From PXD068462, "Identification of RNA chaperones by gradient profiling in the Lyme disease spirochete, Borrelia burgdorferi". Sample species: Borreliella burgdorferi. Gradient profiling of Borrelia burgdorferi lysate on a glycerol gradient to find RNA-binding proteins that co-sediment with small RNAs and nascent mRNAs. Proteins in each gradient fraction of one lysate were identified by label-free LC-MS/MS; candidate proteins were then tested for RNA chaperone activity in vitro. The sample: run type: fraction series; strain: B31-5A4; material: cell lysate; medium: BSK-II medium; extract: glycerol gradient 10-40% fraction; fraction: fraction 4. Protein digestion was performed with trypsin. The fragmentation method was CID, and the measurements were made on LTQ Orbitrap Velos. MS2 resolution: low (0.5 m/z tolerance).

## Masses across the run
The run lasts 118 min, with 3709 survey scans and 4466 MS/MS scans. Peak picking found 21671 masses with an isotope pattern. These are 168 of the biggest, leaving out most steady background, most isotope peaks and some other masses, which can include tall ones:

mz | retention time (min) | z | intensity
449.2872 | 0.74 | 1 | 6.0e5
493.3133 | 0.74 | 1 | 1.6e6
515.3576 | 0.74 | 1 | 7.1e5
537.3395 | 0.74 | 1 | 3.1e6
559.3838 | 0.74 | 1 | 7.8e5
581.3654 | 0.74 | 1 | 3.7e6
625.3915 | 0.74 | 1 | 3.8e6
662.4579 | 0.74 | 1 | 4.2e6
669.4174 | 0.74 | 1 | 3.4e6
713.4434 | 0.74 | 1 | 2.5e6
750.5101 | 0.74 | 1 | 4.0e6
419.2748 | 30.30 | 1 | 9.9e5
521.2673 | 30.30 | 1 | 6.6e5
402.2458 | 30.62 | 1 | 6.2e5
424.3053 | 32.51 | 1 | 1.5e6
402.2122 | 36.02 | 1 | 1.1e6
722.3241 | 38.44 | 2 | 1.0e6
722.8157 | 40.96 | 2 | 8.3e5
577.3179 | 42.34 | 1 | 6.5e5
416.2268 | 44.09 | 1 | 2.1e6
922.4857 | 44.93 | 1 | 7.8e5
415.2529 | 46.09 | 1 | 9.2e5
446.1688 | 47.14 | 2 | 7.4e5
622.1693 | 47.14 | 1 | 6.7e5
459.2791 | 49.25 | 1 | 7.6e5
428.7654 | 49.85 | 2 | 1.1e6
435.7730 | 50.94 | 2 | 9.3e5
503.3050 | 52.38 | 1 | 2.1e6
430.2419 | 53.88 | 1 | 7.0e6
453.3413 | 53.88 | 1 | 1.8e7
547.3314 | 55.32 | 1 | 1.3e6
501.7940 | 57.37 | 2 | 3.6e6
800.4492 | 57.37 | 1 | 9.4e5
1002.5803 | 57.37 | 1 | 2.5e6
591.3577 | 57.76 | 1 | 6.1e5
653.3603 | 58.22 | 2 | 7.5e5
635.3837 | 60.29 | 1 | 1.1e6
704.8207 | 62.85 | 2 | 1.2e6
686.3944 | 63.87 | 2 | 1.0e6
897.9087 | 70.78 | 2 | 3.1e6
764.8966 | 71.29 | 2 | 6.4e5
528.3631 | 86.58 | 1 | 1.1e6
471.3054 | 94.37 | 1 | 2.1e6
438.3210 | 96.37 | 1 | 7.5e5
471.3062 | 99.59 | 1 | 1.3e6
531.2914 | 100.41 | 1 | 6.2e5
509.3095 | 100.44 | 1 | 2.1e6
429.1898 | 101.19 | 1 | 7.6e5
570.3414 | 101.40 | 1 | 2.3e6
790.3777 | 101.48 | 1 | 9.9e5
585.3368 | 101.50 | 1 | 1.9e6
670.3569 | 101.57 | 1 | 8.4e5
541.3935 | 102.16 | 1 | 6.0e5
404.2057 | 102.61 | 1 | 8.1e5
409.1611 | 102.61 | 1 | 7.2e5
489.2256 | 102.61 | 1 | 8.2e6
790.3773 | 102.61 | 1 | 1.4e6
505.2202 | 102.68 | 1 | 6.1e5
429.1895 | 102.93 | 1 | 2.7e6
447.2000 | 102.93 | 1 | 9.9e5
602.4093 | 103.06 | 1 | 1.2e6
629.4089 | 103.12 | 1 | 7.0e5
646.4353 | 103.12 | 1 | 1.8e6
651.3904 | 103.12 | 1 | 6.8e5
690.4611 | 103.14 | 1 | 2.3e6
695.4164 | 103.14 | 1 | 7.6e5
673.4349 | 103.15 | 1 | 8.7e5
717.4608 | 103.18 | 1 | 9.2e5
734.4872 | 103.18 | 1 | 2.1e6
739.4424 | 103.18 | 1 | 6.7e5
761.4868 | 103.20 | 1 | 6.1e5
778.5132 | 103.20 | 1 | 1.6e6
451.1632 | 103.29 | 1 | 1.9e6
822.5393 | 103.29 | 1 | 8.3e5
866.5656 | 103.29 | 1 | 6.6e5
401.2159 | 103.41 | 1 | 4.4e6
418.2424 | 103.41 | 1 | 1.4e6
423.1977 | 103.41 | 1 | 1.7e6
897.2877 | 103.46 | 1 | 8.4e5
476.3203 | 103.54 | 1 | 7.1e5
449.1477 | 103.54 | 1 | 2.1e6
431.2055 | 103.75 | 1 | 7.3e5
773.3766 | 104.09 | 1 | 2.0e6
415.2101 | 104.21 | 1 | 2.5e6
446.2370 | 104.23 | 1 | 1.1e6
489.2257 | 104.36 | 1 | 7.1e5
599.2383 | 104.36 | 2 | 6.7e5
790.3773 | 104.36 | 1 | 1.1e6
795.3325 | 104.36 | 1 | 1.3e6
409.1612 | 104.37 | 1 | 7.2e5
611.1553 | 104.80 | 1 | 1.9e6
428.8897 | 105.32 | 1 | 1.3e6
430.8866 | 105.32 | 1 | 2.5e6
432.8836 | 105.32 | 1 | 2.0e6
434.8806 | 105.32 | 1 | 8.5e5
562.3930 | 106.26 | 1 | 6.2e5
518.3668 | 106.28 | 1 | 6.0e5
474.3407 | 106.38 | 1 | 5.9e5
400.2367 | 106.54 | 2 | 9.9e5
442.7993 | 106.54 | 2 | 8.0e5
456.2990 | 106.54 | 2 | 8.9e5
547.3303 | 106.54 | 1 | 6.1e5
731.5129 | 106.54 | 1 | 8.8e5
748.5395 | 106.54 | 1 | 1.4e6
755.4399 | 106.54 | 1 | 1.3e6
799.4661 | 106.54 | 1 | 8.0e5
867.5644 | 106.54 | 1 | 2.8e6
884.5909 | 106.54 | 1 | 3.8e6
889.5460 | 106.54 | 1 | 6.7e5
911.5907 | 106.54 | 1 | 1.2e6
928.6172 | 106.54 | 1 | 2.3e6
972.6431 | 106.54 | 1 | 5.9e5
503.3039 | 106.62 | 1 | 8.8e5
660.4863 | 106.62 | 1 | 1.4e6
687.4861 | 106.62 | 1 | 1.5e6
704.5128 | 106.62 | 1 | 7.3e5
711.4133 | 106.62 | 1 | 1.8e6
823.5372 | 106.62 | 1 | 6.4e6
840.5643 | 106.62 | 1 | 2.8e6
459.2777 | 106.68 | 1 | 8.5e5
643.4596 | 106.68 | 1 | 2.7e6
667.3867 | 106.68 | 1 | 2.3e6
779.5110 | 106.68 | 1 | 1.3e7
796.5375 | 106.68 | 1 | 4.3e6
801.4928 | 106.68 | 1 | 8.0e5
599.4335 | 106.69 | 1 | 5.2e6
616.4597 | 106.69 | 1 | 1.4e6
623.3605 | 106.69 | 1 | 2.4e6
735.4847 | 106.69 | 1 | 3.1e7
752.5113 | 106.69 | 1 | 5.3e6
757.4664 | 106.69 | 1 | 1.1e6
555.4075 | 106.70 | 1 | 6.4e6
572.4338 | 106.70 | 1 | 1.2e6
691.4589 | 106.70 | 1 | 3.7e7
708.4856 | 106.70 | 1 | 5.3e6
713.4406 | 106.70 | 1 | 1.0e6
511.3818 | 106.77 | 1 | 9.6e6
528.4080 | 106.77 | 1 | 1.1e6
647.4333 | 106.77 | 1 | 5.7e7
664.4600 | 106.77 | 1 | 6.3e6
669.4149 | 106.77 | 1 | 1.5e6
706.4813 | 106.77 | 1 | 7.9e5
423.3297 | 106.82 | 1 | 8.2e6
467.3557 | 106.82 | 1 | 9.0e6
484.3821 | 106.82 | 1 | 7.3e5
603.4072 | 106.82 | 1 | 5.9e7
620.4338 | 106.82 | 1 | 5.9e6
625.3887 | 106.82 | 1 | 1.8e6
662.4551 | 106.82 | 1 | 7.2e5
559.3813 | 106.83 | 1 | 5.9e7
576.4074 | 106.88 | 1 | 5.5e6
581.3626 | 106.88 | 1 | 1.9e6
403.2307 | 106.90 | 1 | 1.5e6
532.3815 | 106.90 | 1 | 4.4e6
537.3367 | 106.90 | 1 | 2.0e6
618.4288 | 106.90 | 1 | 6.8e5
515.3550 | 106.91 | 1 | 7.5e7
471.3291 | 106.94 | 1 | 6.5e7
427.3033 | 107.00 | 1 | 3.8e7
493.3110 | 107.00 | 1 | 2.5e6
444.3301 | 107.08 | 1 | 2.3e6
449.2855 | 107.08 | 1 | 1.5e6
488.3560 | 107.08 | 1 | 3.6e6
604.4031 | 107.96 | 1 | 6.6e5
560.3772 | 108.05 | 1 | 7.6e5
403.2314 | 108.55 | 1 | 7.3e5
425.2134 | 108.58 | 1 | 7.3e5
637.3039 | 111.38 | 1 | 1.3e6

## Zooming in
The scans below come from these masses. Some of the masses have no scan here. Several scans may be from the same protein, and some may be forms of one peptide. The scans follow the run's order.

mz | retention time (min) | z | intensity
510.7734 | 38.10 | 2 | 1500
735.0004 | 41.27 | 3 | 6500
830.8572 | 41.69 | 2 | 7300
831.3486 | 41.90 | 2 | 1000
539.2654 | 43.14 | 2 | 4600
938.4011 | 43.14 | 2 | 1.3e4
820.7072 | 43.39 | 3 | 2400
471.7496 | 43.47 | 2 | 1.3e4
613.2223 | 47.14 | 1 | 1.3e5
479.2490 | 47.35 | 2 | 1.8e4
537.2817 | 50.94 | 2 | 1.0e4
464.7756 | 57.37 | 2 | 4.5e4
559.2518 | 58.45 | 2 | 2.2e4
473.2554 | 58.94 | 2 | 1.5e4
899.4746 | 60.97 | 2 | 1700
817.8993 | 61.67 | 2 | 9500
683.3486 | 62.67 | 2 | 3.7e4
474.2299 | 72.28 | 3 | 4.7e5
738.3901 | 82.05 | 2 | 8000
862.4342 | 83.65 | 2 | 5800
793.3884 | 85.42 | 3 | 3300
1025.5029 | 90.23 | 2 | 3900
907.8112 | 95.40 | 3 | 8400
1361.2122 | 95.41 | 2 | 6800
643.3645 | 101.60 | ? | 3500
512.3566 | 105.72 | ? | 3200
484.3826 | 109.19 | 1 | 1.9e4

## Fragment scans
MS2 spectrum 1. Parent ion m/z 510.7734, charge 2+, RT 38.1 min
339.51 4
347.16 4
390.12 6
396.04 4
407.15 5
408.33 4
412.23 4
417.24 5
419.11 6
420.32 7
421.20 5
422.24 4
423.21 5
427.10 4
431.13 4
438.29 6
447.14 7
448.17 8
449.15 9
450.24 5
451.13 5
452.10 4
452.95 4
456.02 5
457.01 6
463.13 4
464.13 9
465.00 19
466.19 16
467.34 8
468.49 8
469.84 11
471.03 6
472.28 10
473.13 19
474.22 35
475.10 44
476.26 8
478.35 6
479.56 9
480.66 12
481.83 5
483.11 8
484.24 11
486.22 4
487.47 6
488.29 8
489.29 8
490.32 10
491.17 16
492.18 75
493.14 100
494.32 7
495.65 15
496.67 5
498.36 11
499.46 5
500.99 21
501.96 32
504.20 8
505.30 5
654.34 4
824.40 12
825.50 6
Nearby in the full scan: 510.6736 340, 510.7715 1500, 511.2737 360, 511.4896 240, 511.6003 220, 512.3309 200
ID: no reliable match

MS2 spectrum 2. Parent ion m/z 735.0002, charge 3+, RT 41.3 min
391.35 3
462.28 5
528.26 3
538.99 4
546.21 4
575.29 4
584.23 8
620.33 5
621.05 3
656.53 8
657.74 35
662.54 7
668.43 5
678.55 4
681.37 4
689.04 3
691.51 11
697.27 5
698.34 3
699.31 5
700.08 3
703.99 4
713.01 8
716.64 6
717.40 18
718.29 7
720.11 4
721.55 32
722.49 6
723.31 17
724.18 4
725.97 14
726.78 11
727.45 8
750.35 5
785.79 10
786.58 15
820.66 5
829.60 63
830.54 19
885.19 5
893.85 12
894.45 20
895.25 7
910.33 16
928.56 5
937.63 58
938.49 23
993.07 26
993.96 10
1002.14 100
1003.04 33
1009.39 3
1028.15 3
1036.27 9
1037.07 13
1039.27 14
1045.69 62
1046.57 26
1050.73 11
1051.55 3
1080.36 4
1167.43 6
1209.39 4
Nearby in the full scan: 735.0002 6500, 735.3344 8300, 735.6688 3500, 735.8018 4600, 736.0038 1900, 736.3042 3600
ID: ISESESESDYSDSAEIKQAK
ID confidence: almost certain
From: Outer surface protein D (OspD) (ospD, H7C7Q2)
Interpreted peaks: 1002.14 is y18++, 829.60 is y15++, 1045.69 is y19++, 937.63 is y17++, 721.55 is y13++, 893.85 is y16++, 785.79 is y14++, 656.53 is b12-H2O++, 620.33 is y11++, 546.21 is b5, 538.99 is y10++, 528.26 is b5-H2O

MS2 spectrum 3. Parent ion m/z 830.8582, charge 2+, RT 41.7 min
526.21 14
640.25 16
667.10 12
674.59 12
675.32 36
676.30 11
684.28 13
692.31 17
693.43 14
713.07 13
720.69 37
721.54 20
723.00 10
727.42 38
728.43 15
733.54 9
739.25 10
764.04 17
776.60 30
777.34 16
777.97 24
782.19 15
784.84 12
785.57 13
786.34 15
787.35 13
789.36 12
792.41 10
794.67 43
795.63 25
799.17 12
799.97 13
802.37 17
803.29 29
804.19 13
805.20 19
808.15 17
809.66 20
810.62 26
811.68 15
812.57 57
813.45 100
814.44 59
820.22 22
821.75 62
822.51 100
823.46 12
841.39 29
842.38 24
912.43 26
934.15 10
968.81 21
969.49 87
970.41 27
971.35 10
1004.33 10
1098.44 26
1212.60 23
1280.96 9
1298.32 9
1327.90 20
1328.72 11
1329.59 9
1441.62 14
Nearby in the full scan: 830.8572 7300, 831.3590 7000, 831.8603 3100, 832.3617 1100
ID: GYLDNEGANSNYESK
ID confidence: almost certain
From: Outer surface protein D (OspD) (ospD, H7C7Q2)
Interpreted peaks: 969.49 is y9, 821.75 is prec-H2O++, 727.42 is y6, 720.69 is y13++, 675.32 is b6-NH3, 803.29 is b8-NH3, 841.39 is y7, 970.41 is y9 isotope, 1098.44 is y10, 912.43 is y8, 1212.60 is y11, 692.31 is b6, 802.37 is b8-H2O or y14++, 640.25 is y5, 728.43 is y6 isotope, 526.21 is y4, 804.19 is b8-NH3 isotope, 676.30 is b6-NH3 isotope, 792.41 is a8

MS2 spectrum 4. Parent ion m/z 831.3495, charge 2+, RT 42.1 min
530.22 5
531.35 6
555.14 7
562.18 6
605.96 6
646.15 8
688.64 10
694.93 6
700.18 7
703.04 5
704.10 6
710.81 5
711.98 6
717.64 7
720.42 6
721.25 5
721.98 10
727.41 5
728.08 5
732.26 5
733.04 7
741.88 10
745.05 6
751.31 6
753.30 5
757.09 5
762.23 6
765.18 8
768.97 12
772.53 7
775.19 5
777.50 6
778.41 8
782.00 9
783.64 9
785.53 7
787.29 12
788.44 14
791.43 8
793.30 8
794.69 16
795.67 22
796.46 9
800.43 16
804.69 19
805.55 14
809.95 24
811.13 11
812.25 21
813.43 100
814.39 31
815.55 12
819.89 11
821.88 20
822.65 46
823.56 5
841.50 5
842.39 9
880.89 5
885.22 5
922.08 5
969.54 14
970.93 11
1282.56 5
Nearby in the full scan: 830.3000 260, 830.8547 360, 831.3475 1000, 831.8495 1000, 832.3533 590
Compared with scan 3, the neutral mass is about 0.98 Da heavier. Recurring here: scan 3's y6, y7 and y9.
ID: GYLDN[Deamidated]EGANSNYESK
ID confidence: about even
From: Outer surface protein D (OspD) (ospD, H7C7Q2), if the peptide is right
Interpreted peaks: 822.65 is prec-H2O++, 969.54 is y9, 841.50 is y7, 727.41 is y6, 732.26 is b7-H2O, 1282.56 is b12-NH3

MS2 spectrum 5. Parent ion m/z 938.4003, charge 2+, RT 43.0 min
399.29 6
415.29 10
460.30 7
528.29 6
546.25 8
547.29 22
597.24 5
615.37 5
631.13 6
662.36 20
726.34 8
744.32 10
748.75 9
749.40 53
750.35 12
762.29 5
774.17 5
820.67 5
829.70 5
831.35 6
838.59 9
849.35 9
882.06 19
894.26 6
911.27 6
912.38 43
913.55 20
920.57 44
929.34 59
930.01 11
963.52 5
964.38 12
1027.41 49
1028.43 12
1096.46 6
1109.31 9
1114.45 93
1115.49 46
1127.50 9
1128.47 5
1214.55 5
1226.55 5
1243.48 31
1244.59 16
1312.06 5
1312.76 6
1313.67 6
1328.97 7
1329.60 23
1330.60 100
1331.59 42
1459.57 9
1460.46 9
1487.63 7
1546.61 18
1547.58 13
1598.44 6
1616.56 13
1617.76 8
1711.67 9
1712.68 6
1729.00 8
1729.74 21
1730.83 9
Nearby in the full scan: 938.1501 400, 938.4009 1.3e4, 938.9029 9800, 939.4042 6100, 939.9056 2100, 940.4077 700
Against scan 2, this peptide measures about 327.19 Da lighter. Recurring here: scan 2's b5. Shifted by that mass, divided by the ion's charge: that scan's y18++ to 838.59 (y15++ here), y19++ to 882.06 (y16++ here).
ID: ISESESESDYSDSAEIK
ID confidence: almost certain
From: Outer surface protein D (OspD) (ospD, H7C7Q2)
Interpreted peaks: 1330.60 is y12, 1114.45 is y10, 929.34 is prec-H2O++, 749.40 is y7, 1027.41 is y9, 1115.49 is y10 isotope, 912.38 is y8, 1331.59 is y12 isotope, 1243.48 is y11, 1329.60 is b12, 547.29 is y5, 1729.74 is b16, 913.55 is y8 isotope, 662.36 is y6, 882.06 is y16++, 1546.61 is y14, 1244.59 is y11 isotope, 1616.56 is b15, 1547.58 is y14 isotope, 964.38 is b9, 750.35 is y7 isotope, 1028.43 is y9 isotope, 744.32 is b7-H2O, 1711.67 is b16-H2O, 1459.57 is y13, 1460.46 is y13 isotope, 849.35 is b8, 838.59 is y15++, 1109.31 is b10-H2O, 1730.83 is b16 isotope, 1127.50 is b10, 1617.76 is b15 isotope, 546.25 is b5, 1487.63 is b14, 460.30 is y4, 894.26 is y8-H2O, 528.29 is b5-H2O, 1598.44 is b15-H2O, 831.35 is b8-H2O, 1096.46 is y10-H2O, 399.29 is b4-H2O, 1226.55 is y11-NH3, 615.37 is b6-H2O, 1214.55 is b11, 1128.47 is b10 isotope, 762.29 is b7

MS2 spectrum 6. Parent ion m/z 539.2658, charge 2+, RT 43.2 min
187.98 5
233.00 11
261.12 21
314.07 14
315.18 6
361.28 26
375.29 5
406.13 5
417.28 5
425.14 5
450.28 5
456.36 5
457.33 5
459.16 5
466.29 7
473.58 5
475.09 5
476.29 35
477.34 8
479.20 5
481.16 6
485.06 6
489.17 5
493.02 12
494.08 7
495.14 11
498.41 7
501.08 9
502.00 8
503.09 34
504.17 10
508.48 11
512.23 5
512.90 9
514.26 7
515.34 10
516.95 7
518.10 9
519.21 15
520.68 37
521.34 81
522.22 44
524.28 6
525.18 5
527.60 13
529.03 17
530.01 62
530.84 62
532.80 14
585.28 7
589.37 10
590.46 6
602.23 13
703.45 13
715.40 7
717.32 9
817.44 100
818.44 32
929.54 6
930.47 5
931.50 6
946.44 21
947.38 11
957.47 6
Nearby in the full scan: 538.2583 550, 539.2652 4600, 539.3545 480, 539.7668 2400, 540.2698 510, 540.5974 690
ID: MENNIDTLK
ID confidence: almost certain
From: C4-type zinc ribbon domain-containing protein (BB_0713, O51655)
Interpreted peaks: 817.44 is y7, 530.01 is prec-H2O++, 476.29 is y4, 361.28 is y3, 261.12 is b2, 946.44 is y8, 703.45 is y6, 602.23 is b5, 947.38 is y8 isotope, 233.00 is a2, 589.37 is y5, 717.32 is b6, 477.34 is y4 isotope, 585.28 is b5-NH3, 929.54 is y8-NH3, 931.50 is b8, 489.17 is b4, 375.29 is b3

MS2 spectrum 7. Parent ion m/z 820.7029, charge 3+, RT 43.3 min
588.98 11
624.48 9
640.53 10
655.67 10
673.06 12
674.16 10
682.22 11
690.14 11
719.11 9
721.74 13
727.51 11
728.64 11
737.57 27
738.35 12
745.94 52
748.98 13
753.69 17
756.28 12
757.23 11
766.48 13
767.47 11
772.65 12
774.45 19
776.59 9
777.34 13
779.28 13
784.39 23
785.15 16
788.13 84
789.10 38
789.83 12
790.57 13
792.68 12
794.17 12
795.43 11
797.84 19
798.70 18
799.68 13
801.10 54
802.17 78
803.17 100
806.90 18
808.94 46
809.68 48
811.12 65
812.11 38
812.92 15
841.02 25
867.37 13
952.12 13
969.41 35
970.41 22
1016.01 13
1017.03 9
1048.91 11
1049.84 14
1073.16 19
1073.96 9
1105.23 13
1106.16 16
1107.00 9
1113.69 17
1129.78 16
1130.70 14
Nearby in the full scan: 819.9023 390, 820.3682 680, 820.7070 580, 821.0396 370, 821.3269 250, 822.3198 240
ID: SNLNNQKGYLDNEGANSNYESK selected as M+1
ID confidence: about even
Competing matches: SN[Deamidated]LNNQKGYLDNEGANSNYESK (less likely); SNLN[Deamidated]NQKGYLDNEGANSNYESK (less likely); SNLNNQKGYLDNEGAN[Deamidated]SNYESK (less likely)
From: Outer surface protein D (OspD) (ospD, H7C7Q2), if the peptide is right
Interpreted peaks (best match): 802.17 is y14++, 801.10 is b15-H2O++, 745.94 is b13++, 809.68 is b15++, 969.41 is y9, 970.41 is y9 isotope, 774.45 is b14++, 1073.16 is y19++, 1113.69 is b20++, 1129.78 is y20++, 1016.01 is y18++, 727.51 is y6, 624.48 is b11++

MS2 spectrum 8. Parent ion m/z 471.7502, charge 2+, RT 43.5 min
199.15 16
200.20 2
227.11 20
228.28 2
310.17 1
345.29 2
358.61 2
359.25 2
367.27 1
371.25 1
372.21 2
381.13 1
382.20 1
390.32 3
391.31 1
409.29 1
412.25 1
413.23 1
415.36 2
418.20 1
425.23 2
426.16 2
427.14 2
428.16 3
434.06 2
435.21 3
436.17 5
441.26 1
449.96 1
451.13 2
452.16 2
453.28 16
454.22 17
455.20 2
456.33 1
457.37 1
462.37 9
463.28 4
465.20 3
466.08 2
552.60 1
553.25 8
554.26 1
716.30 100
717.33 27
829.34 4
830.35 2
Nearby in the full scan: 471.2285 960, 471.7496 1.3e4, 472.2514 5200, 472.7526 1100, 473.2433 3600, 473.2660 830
ID: ILYYQDK
ID confidence: highly likely
From: C4-type zinc ribbon domain-containing protein (BB_0713, O51655)
Interpreted peaks: 716.30 is y5, 717.33 is y5 isotope, 227.11 is b2, 199.15 is a2, 462.37 is prec-H2O++, 553.25 is y4 or b4, 829.34 is y6, 415.36 is y6++, 830.35 is y6 isotope

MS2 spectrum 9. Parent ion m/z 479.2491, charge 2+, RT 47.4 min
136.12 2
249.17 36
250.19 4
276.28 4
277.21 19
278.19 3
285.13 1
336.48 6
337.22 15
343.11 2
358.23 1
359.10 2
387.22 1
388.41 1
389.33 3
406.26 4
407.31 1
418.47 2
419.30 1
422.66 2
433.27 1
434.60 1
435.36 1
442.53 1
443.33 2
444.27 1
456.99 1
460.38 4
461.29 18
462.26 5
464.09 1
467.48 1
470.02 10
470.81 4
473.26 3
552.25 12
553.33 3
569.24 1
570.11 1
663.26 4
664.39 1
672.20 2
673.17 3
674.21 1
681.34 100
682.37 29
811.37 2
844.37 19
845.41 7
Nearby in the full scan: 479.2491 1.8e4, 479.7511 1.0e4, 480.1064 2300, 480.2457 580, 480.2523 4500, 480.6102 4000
ID: LYEYIEK
ID confidence: almost certain
From: Neutrophil activating protein A (NapA) (napA, O51633)
Interpreted peaks: 681.34 is y5, 249.17 is a2, 277.21 is b2, 844.37 is y6, 552.25 is y4, 470.02 is prec-H2O++, 845.41 is y6 isotope, 663.26 is y5-H2O, 276.28 is y2, 406.26 is b3, 389.33 is y3, 553.33 is y4 isotope, 407.31 is b3 isotope

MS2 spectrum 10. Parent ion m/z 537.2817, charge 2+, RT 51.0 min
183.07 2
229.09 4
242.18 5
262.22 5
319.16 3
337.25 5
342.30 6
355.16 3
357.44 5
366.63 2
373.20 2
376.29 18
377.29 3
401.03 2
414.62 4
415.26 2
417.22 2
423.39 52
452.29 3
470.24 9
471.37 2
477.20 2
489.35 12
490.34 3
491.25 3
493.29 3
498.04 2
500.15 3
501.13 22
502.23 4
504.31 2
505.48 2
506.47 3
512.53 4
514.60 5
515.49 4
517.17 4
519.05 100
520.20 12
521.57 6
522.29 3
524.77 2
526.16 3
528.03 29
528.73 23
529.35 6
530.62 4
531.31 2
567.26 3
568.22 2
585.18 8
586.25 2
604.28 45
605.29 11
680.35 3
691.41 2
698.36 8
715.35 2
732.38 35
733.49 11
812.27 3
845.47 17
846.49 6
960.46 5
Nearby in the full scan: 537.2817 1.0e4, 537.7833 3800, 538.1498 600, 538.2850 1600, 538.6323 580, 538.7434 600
ID: LDIQDINSR
ID confidence: almost certain
From: C4-type zinc ribbon domain-containing protein (BB_0713, O51655)
Interpreted peaks: 423.39 is y7++, 604.28 is y5, 732.38 is y6, 528.03 is prec-H2O++, 376.29 is y3, 845.47 is y7, 489.35 is y4, 733.49 is y6 isotope, 605.29 is y5 isotope, 470.24 is b4, 585.18 is b5, 698.36 is b6, 342.30 is b3, 846.49 is y7 isotope, 262.22 is y2, 960.46 is y8, 229.09 is b2, 377.29 is y3 isotope, 680.35 is b6-H2O, 490.34 is y4 isotope, 452.29 is b4-H2O, 567.26 is b5-H2O, 715.35 is y6-NH3

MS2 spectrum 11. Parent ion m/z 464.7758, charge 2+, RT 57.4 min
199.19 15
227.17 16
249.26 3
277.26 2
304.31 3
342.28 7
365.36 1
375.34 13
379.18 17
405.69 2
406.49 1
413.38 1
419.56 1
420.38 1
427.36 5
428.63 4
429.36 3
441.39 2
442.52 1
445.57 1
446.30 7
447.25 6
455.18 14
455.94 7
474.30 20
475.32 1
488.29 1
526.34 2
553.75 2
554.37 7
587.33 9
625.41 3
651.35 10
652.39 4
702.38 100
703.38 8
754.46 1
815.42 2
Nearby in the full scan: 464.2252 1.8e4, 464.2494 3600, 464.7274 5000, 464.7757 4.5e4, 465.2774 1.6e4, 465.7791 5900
ID: IIDIVAER
ID confidence: almost certain
From: Neutrophil activating protein A (NapA) (napA, O51633)
Interpreted peaks: 702.38 is y6, 474.30 is y4, 227.17 is b2, 199.19 is a2, 455.18 is b4, 375.34 is y3, 587.33 is y5, 703.38 is y6 isotope, 342.28 is b3, 554.37 is b5, 427.36 is a4, 304.31 is y2, 625.41 is b6, 815.42 is y7, 754.46 is b7, 475.32 is y4 isotope

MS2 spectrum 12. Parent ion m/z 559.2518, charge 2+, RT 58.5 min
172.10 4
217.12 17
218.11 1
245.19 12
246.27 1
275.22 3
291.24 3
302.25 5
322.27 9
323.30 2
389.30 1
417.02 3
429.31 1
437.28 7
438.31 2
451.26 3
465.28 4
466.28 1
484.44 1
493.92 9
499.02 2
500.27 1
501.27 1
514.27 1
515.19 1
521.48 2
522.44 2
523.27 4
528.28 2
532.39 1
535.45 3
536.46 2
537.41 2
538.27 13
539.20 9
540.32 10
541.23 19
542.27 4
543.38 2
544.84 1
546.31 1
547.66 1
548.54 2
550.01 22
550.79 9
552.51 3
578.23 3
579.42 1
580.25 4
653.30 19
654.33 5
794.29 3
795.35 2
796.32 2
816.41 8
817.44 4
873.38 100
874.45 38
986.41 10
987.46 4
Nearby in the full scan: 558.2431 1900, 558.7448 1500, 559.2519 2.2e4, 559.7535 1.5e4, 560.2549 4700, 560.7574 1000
ID: MLGYDSEFR
ID confidence: almost certain
From: Neutrophil activating protein A (NapA) (napA, O51633)
Interpreted peaks: 873.38 is y7, 874.45 is y7 isotope, 550.01 is prec-H2O++, 653.30 is y5, 217.12 is a2, 538.27 is y4, 245.19 is b2, 986.41 is y8, 493.92 is y8++, 322.27 is y2, 816.41 is y6, 302.25 is b3, 654.33 is y5 isotope, 987.46 is y8 isotope, 580.25 is b5, 465.28 is b4, 817.44 is y6 isotope, 451.26 is y3, 796.32 is b7, 466.28 is b4 isotope

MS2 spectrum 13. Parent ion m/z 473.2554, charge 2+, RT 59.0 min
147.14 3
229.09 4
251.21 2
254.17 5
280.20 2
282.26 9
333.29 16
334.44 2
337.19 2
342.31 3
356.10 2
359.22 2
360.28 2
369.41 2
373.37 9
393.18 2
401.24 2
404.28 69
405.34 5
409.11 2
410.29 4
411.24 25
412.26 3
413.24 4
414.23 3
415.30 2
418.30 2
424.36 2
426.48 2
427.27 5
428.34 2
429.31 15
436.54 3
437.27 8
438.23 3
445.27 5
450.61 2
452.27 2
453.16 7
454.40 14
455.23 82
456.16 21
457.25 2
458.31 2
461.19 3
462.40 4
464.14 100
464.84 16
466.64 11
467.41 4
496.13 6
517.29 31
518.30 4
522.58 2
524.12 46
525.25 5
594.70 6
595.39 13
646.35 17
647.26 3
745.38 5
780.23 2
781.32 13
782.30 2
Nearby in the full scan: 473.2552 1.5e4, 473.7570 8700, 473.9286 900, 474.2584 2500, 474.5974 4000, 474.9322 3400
ID: EAVEIAWK
ID confidence: almost certain
From: Outer surface protein D (OspD) (ospD, H7C7Q2)
Interpreted peaks: 464.14 is prec-H2O++, 404.28 is y3, 517.29 is y4, 411.24 is b4-H2O, 646.35 is y5, 333.29 is y2, 429.31 is b4, 595.39 is b6-H2O, 282.26 is b3-H2O, 373.37 is y6++, 405.34 is y3 isotope, 745.38 is y6, 518.30 is y4 isotope, 147.14 is y1, 412.26 is b4-H2O isotope, 647.26 is y5 isotope, 401.24 is a4

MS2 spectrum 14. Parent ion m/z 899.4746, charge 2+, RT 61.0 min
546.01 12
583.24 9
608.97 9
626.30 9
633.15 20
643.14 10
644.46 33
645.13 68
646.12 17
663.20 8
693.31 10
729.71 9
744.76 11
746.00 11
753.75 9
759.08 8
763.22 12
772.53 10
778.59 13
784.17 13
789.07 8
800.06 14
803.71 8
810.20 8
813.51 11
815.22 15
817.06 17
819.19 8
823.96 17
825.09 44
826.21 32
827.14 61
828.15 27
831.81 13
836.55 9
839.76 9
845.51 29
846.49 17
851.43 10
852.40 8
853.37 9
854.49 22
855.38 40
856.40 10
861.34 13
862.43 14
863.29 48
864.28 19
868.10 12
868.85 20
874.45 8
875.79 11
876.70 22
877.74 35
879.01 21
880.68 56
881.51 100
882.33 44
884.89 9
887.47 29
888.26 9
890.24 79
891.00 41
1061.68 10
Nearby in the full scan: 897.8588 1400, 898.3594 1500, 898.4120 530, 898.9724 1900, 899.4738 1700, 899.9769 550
ID: no peptide assigned

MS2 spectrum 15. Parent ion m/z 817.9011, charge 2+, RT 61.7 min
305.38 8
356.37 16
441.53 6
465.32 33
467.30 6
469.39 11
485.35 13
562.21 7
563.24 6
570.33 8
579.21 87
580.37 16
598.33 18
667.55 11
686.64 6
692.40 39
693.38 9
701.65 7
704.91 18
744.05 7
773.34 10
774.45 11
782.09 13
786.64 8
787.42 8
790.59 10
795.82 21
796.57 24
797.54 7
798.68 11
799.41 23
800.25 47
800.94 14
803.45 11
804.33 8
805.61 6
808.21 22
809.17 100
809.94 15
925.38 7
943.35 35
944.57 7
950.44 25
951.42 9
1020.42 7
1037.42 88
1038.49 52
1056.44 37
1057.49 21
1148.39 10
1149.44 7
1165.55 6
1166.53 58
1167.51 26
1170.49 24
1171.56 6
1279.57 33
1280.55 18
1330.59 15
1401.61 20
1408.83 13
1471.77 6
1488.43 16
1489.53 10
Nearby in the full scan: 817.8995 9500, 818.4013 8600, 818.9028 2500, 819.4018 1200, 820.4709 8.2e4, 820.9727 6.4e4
ID: LLEIESEELNC[Carbamidomethyl]ASK
ID confidence: almost certain
From: C4-type zinc ribbon domain-containing protein (BB_0713, O51655)
Interpreted peaks: 809.17 is prec-H2O++, 1037.42 is y9, 579.21 is y5, 1166.53 is y10, 1038.49 is y9 isotope, 692.40 is y6, 1056.44 is b9, 943.35 is b8, 465.32 is y4, 1279.57 is y11, 1167.51 is y10 isotope, 950.44 is y8, 1170.49 is b10, 1057.49 is b9 isotope, 1401.61 is b12, 704.91 is y12++, 1280.55 is y11 isotope, 598.33 is b5, 1488.43 is b13, 356.37 is b3, 1330.59 is b11, 1408.83 is y12, 469.39 is b4, 1489.53 is b13 isotope, 1148.39 is y10-H2O, 693.38 is y6 isotope, 951.42 is y8 isotope, 570.33 is a5, 305.38 is y3, 925.38 is b8-H2O, 1020.42 is y9-NH3, 562.21 is y5-NH3, 1471.77 is b13-NH3, 1171.56 is b10 isotope

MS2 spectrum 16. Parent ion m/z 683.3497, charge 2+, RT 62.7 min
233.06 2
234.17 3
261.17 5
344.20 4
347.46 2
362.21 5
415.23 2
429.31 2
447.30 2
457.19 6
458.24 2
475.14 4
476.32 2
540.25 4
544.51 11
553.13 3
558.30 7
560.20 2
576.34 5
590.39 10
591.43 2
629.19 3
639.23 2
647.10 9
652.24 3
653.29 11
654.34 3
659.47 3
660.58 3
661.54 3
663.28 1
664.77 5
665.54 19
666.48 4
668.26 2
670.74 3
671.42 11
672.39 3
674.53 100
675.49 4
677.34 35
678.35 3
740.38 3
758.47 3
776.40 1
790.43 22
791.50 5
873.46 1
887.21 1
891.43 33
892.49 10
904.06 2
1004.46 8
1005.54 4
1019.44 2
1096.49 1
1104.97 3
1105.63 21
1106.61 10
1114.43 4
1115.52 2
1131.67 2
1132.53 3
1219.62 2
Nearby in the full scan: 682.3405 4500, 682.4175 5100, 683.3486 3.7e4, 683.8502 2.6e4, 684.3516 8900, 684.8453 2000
ID: METLTISNELSK
ID confidence: almost certain
From: KTSC domain-containing protein (BbuZS7_0551, A0A0H3C1V9)
Interpreted peaks: 674.53 is prec-H2O++, 677.34 is y6, 891.43 is y8, 790.43 is y7, 1105.63 is y10, 671.42 is b6-H2O, 544.51 is y10-H2O++, 892.49 is y8 isotope, 590.39 is y5, 1106.61 is y10 isotope, 1004.46 is y9, 558.30 is b5-H2O, 457.19 is b4-H2O, 362.21 is b3, 791.50 is y7 isotope, 576.34 is b5, 261.17 is b2, 1114.43 is b10-H2O, 344.20 is b3-H2O, 1005.54 is y9 isotope, 475.14 is b4, 678.35 is y6 isotope, 1132.53 is b10, 758.47 is b7-H2O, 659.47 is y6-H2O, 234.17 is y2, 672.39 is b6-H2O isotope, 591.43 is y5 isotope, 1019.44 is b9, 1219.62 is b11, 776.40 is b7

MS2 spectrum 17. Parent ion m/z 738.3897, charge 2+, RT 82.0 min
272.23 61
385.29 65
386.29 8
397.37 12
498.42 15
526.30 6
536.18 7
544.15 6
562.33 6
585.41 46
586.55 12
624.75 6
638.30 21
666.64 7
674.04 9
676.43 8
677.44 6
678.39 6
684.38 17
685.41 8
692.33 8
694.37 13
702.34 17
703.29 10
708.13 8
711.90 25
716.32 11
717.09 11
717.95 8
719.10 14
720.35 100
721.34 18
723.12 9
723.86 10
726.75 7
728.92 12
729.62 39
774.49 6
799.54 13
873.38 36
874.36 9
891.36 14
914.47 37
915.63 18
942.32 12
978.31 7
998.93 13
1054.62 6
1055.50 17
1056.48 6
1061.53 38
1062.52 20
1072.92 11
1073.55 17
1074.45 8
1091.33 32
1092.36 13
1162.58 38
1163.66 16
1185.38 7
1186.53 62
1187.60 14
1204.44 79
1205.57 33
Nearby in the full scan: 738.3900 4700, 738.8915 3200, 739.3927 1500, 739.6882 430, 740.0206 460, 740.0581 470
ID: EALTFDDVSLIPR
ID confidence: almost certain
From: Inosine-5'-monophosphate dehydrogenase (guaB, P49058)
Interpreted peaks: 1204.44 is b11, 385.29 is y3, 1186.53 is b11-H2O, 272.23 is y2, 585.41 is y5, 729.62 is prec-H2O++, 1061.53 is y9, 1162.58 is y10, 914.47 is y8, 873.38 is b8-H2O, 1205.57 is b11 isotope, 1091.33 is b10, 638.30 is y11++, 1062.52 is y9 isotope, 915.63 is y8 isotope, 1073.55 is b10-H2O, 684.38 is y6, 1163.66 is y10 isotope, 498.42 is y4, 891.36 is b8, 1187.60 is b11-H2O isotope, 1092.36 is b10 isotope, 799.54 is y7, 397.37 is b4-H2O, 586.55 is y5 isotope, 674.04 is y12++, 874.36 is b8-H2O isotope, 1074.45 is b10-H2O isotope, 685.41 is y6 isotope, 386.29 is y3 isotope, 978.31 is b9, 544.15 is b5-H2O, 774.49 is b7-H2O, 562.33 is b5

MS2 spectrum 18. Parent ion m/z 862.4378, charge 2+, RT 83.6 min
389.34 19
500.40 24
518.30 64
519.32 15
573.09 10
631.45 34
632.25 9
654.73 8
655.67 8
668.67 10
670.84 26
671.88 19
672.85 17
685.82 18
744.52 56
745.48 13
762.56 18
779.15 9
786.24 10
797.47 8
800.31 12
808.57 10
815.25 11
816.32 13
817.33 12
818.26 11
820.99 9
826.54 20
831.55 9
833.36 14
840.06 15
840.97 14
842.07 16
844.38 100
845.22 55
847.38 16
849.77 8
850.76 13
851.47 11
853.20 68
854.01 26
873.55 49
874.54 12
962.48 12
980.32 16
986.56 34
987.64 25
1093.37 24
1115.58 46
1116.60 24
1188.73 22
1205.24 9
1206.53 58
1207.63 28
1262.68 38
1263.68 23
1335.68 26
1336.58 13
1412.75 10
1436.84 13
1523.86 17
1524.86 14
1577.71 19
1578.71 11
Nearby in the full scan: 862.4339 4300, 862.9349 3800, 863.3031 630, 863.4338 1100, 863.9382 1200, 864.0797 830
ID: AESSSFELELLEIEK
ID confidence: almost certain
From: C4-type zinc ribbon domain-containing protein (BB_0713, O51655)
Interpreted peaks: 853.20 is prec-H2O++, 518.30 is y4, 1206.53 is b11, 744.52 is y6, 873.55 is y7, 1115.58 is y9, 1262.68 is y10, 631.45 is y5, 986.56 is y8, 1207.63 is b11 isotope, 1335.68 is b12, 987.64 is y8 isotope, 1093.37 is b10, 1116.60 is y9 isotope, 1263.68 is y10 isotope, 1188.73 is b11-H2O, 389.34 is y3, 1577.71 is b14, 762.56 is y13++, 1523.86 is y13, 980.32 is b9, 519.32 is y4 isotope, 1524.86 is y13 isotope, 833.36 is b8-H2O, 745.48 is y6 isotope, 1436.84 is y12, 1336.58 is b12 isotope, 962.48 is b9-H2O, 874.54 is y7 isotope, 851.47 is b8, 1578.71 is b14 isotope, 632.25 is y5 isotope

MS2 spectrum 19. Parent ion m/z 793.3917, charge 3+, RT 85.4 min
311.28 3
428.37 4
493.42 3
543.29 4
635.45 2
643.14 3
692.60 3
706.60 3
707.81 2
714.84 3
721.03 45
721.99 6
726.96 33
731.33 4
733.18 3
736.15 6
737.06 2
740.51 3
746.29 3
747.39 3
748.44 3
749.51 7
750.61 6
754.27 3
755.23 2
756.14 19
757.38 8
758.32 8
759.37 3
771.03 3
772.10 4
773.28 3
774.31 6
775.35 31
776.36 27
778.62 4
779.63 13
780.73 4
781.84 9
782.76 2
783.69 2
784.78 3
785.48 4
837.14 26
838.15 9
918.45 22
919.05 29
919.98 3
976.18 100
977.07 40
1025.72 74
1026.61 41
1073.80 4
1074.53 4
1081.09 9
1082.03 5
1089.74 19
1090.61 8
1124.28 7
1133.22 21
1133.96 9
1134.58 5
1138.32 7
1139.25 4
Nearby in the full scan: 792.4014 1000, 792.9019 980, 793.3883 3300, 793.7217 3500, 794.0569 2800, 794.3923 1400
ID: ISQVDYDSSVSELSVFFKDGR
ID confidence: almost certain
From: KTSC domain-containing protein (BbuZS7_0551, A0A0H3C1V9)
Interpreted peaks: 976.18 is y17++, 1025.72 is y18++, 726.96 is y19+++, 837.14 is y15++, 918.45 is y16++, 1133.22 is y20++, 756.14 is b14++, 1089.74 is y19++, 779.63 is y14++, 428.37 is b4, 543.29 is b5, 692.60 is y12++

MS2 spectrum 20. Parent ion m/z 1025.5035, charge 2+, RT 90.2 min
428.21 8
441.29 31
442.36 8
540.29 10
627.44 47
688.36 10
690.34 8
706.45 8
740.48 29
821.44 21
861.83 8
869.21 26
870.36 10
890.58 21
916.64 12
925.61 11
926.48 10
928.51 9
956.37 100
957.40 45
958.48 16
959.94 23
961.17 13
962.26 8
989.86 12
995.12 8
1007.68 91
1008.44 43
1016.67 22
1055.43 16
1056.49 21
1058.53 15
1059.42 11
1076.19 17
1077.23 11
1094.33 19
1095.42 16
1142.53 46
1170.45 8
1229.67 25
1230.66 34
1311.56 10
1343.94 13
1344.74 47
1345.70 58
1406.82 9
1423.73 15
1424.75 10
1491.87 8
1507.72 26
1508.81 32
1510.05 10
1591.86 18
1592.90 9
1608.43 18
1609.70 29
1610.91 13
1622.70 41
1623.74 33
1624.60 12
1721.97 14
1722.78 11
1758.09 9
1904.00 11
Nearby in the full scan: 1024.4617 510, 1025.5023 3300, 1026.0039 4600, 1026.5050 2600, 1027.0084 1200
ID: ISQVDYDSSVSELSVFFK
ID confidence: almost certain
From: KTSC domain-containing protein (BbuZS7_0551, A0A0H3C1V9)
Interpreted peaks: 956.37 is y8, 627.44 is y5, 1344.74 is y12, 1142.53 is y10, 957.40 is y8 isotope, 1622.70 is y14, 1623.74 is y14 isotope, 441.29 is y3, 740.48 is y6, 1609.70 is b15, 1507.72 is y13, 1229.67 is y11, 1016.67 is prec-H2O++, 821.44 is b7, 890.58 is b8-H2O, 1094.33 is b10, 1591.86 is b15-H2O, 1055.43 is y9, 1095.42 is b10 isotope, 1423.73 is b13, 1721.97 is y15, 916.64 is y16-H2O++, 1722.78 is y15 isotope, 1904.00 is b17, 925.61 is y16++, 688.36 is b6-H2O, 540.29 is y4, 1424.75 is b13 isotope, 1592.90 is b15-H2O isotope, 442.36 is y3 isotope, 428.21 is b4, 706.45 is b6

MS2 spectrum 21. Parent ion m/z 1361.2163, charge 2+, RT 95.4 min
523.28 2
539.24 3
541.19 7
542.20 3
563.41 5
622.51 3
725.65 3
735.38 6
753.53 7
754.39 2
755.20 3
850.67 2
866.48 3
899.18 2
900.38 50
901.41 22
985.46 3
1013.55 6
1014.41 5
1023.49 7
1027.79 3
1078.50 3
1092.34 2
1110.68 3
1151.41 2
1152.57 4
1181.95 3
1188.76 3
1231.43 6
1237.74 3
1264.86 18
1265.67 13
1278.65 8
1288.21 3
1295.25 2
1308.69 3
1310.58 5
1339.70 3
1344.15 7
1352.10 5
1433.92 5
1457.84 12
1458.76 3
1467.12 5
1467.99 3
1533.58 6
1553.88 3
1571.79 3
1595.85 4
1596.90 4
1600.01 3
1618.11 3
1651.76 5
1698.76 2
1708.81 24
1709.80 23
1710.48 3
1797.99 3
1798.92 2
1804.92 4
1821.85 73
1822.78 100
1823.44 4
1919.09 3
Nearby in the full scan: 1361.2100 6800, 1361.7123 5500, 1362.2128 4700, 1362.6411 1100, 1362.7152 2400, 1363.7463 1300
ID: ILYYQDKVQISDEIIPGSLADLVE
ID confidence: almost certain
From: C4-type zinc ribbon domain-containing protein (BB_0713, O51655)
Interpreted peaks: 1822.78 is b15 isotope, 1821.85 is b15, 900.38 is y9, 1708.81 is b14, 1709.80 is b14 isotope, 901.41 is y9 isotope, 1264.86 is b10, 1265.67 is b10 isotope, 1457.84 is y14, 1023.49 is b8, 1013.55 is y10, 1596.90 is b13 isotope, 1804.92 is b15-NH3, 1595.85 is b13, 1458.76 is y14 isotope, 1919.09 is b16, 1237.74 is y12-H2O, 1797.99 is y17, 1698.76 is y16, 1798.92 is y17 isotope, 1151.41 is b9

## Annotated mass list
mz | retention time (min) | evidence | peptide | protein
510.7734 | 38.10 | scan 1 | no label | -
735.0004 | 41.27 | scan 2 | ISESESESDYSDSAEIKQAK | ospD
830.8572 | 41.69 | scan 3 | GYLDNEGANSNYESK | ospD
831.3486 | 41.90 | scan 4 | GYLDN[Deamidated]EGANSNYESK (uncertain) | ospD, if the peptide is right
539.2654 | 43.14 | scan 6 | MENNIDTLK | C4-type zinc ribbon domain-containing protein (O51655)
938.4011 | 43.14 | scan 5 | ISESESESDYSDSAEIK | ospD
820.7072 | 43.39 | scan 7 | SNLNNQKGYLDNEGANSNYESK selected as M+1 (uncertain) | ospD, if the peptide is right
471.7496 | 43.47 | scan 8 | ILYYQDK | C4-type zinc ribbon domain-containing protein (O51655)
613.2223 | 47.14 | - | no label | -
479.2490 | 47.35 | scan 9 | LYEYIEK | napA
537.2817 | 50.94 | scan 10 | LDIQDINSR | C4-type zinc ribbon domain-containing protein (O51655)
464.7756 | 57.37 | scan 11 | IIDIVAER | napA
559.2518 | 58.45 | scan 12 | MLGYDSEFR | napA
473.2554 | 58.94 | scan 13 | EAVEIAWK | ospD
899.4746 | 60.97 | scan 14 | no label | -
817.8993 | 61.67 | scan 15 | LLEIESEELNC[Carbamidomethyl]ASK | C4-type zinc ribbon domain-containing protein (O51655)
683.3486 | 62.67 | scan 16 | METLTISNELSK | KTSC domain-containing protein (A0A0H3C1V9)
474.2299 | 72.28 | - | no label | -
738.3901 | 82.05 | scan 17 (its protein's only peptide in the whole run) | EALTFDDVSLIPR | guaB (rests on one peptide)
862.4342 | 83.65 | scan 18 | AESSSFELELLEIEK | C4-type zinc ribbon domain-containing protein (O51655)
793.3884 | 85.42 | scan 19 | ISQVDYDSSVSELSVFFKDGR | KTSC domain-containing protein (A0A0H3C1V9)
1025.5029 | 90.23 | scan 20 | ISQVDYDSSVSELSVFFK | KTSC domain-containing protein (A0A0H3C1V9)
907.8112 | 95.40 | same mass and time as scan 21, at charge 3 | ILYYQDKVQISDEIIPGSLADLVE | C4-type zinc ribbon domain-containing protein (O51655)
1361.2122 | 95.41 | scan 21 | ILYYQDKVQISDEIIPGSLADLVE | C4-type zinc ribbon domain-containing protein (O51655)
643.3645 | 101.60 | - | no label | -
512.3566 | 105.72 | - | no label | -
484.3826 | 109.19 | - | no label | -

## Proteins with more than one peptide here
- Scans 2, 3, 5 and 13: 4 peptides of Outer surface protein D (OspD) (ospD, H7C7Q2). These scans cover residues 38-52 and 167-194 of its 257 residues. Scans 4 and 7 may belong here too.
- Scans 6, 8, 10, 15, 18 and 21: 6 peptides of C4-type zinc ribbon domain-containing protein (BB_0713, O51655). These scans cover residues 1-9, 65-73, 141-155, 157-170 and 229-252 of its 252 residues.
- Scans 9, 11 and 12: 3 peptides of Neutrophil activating protein A (NapA) (napA, O51633). These scans cover residues 56-70 and 73-81 of its 178 residues.
- Scans 16, 19 and 20: 3 peptides of KTSC domain-containing protein (BbuZS7_0551, A0A0H3C1V9). These scans cover residues 1-33 of its 75 residues.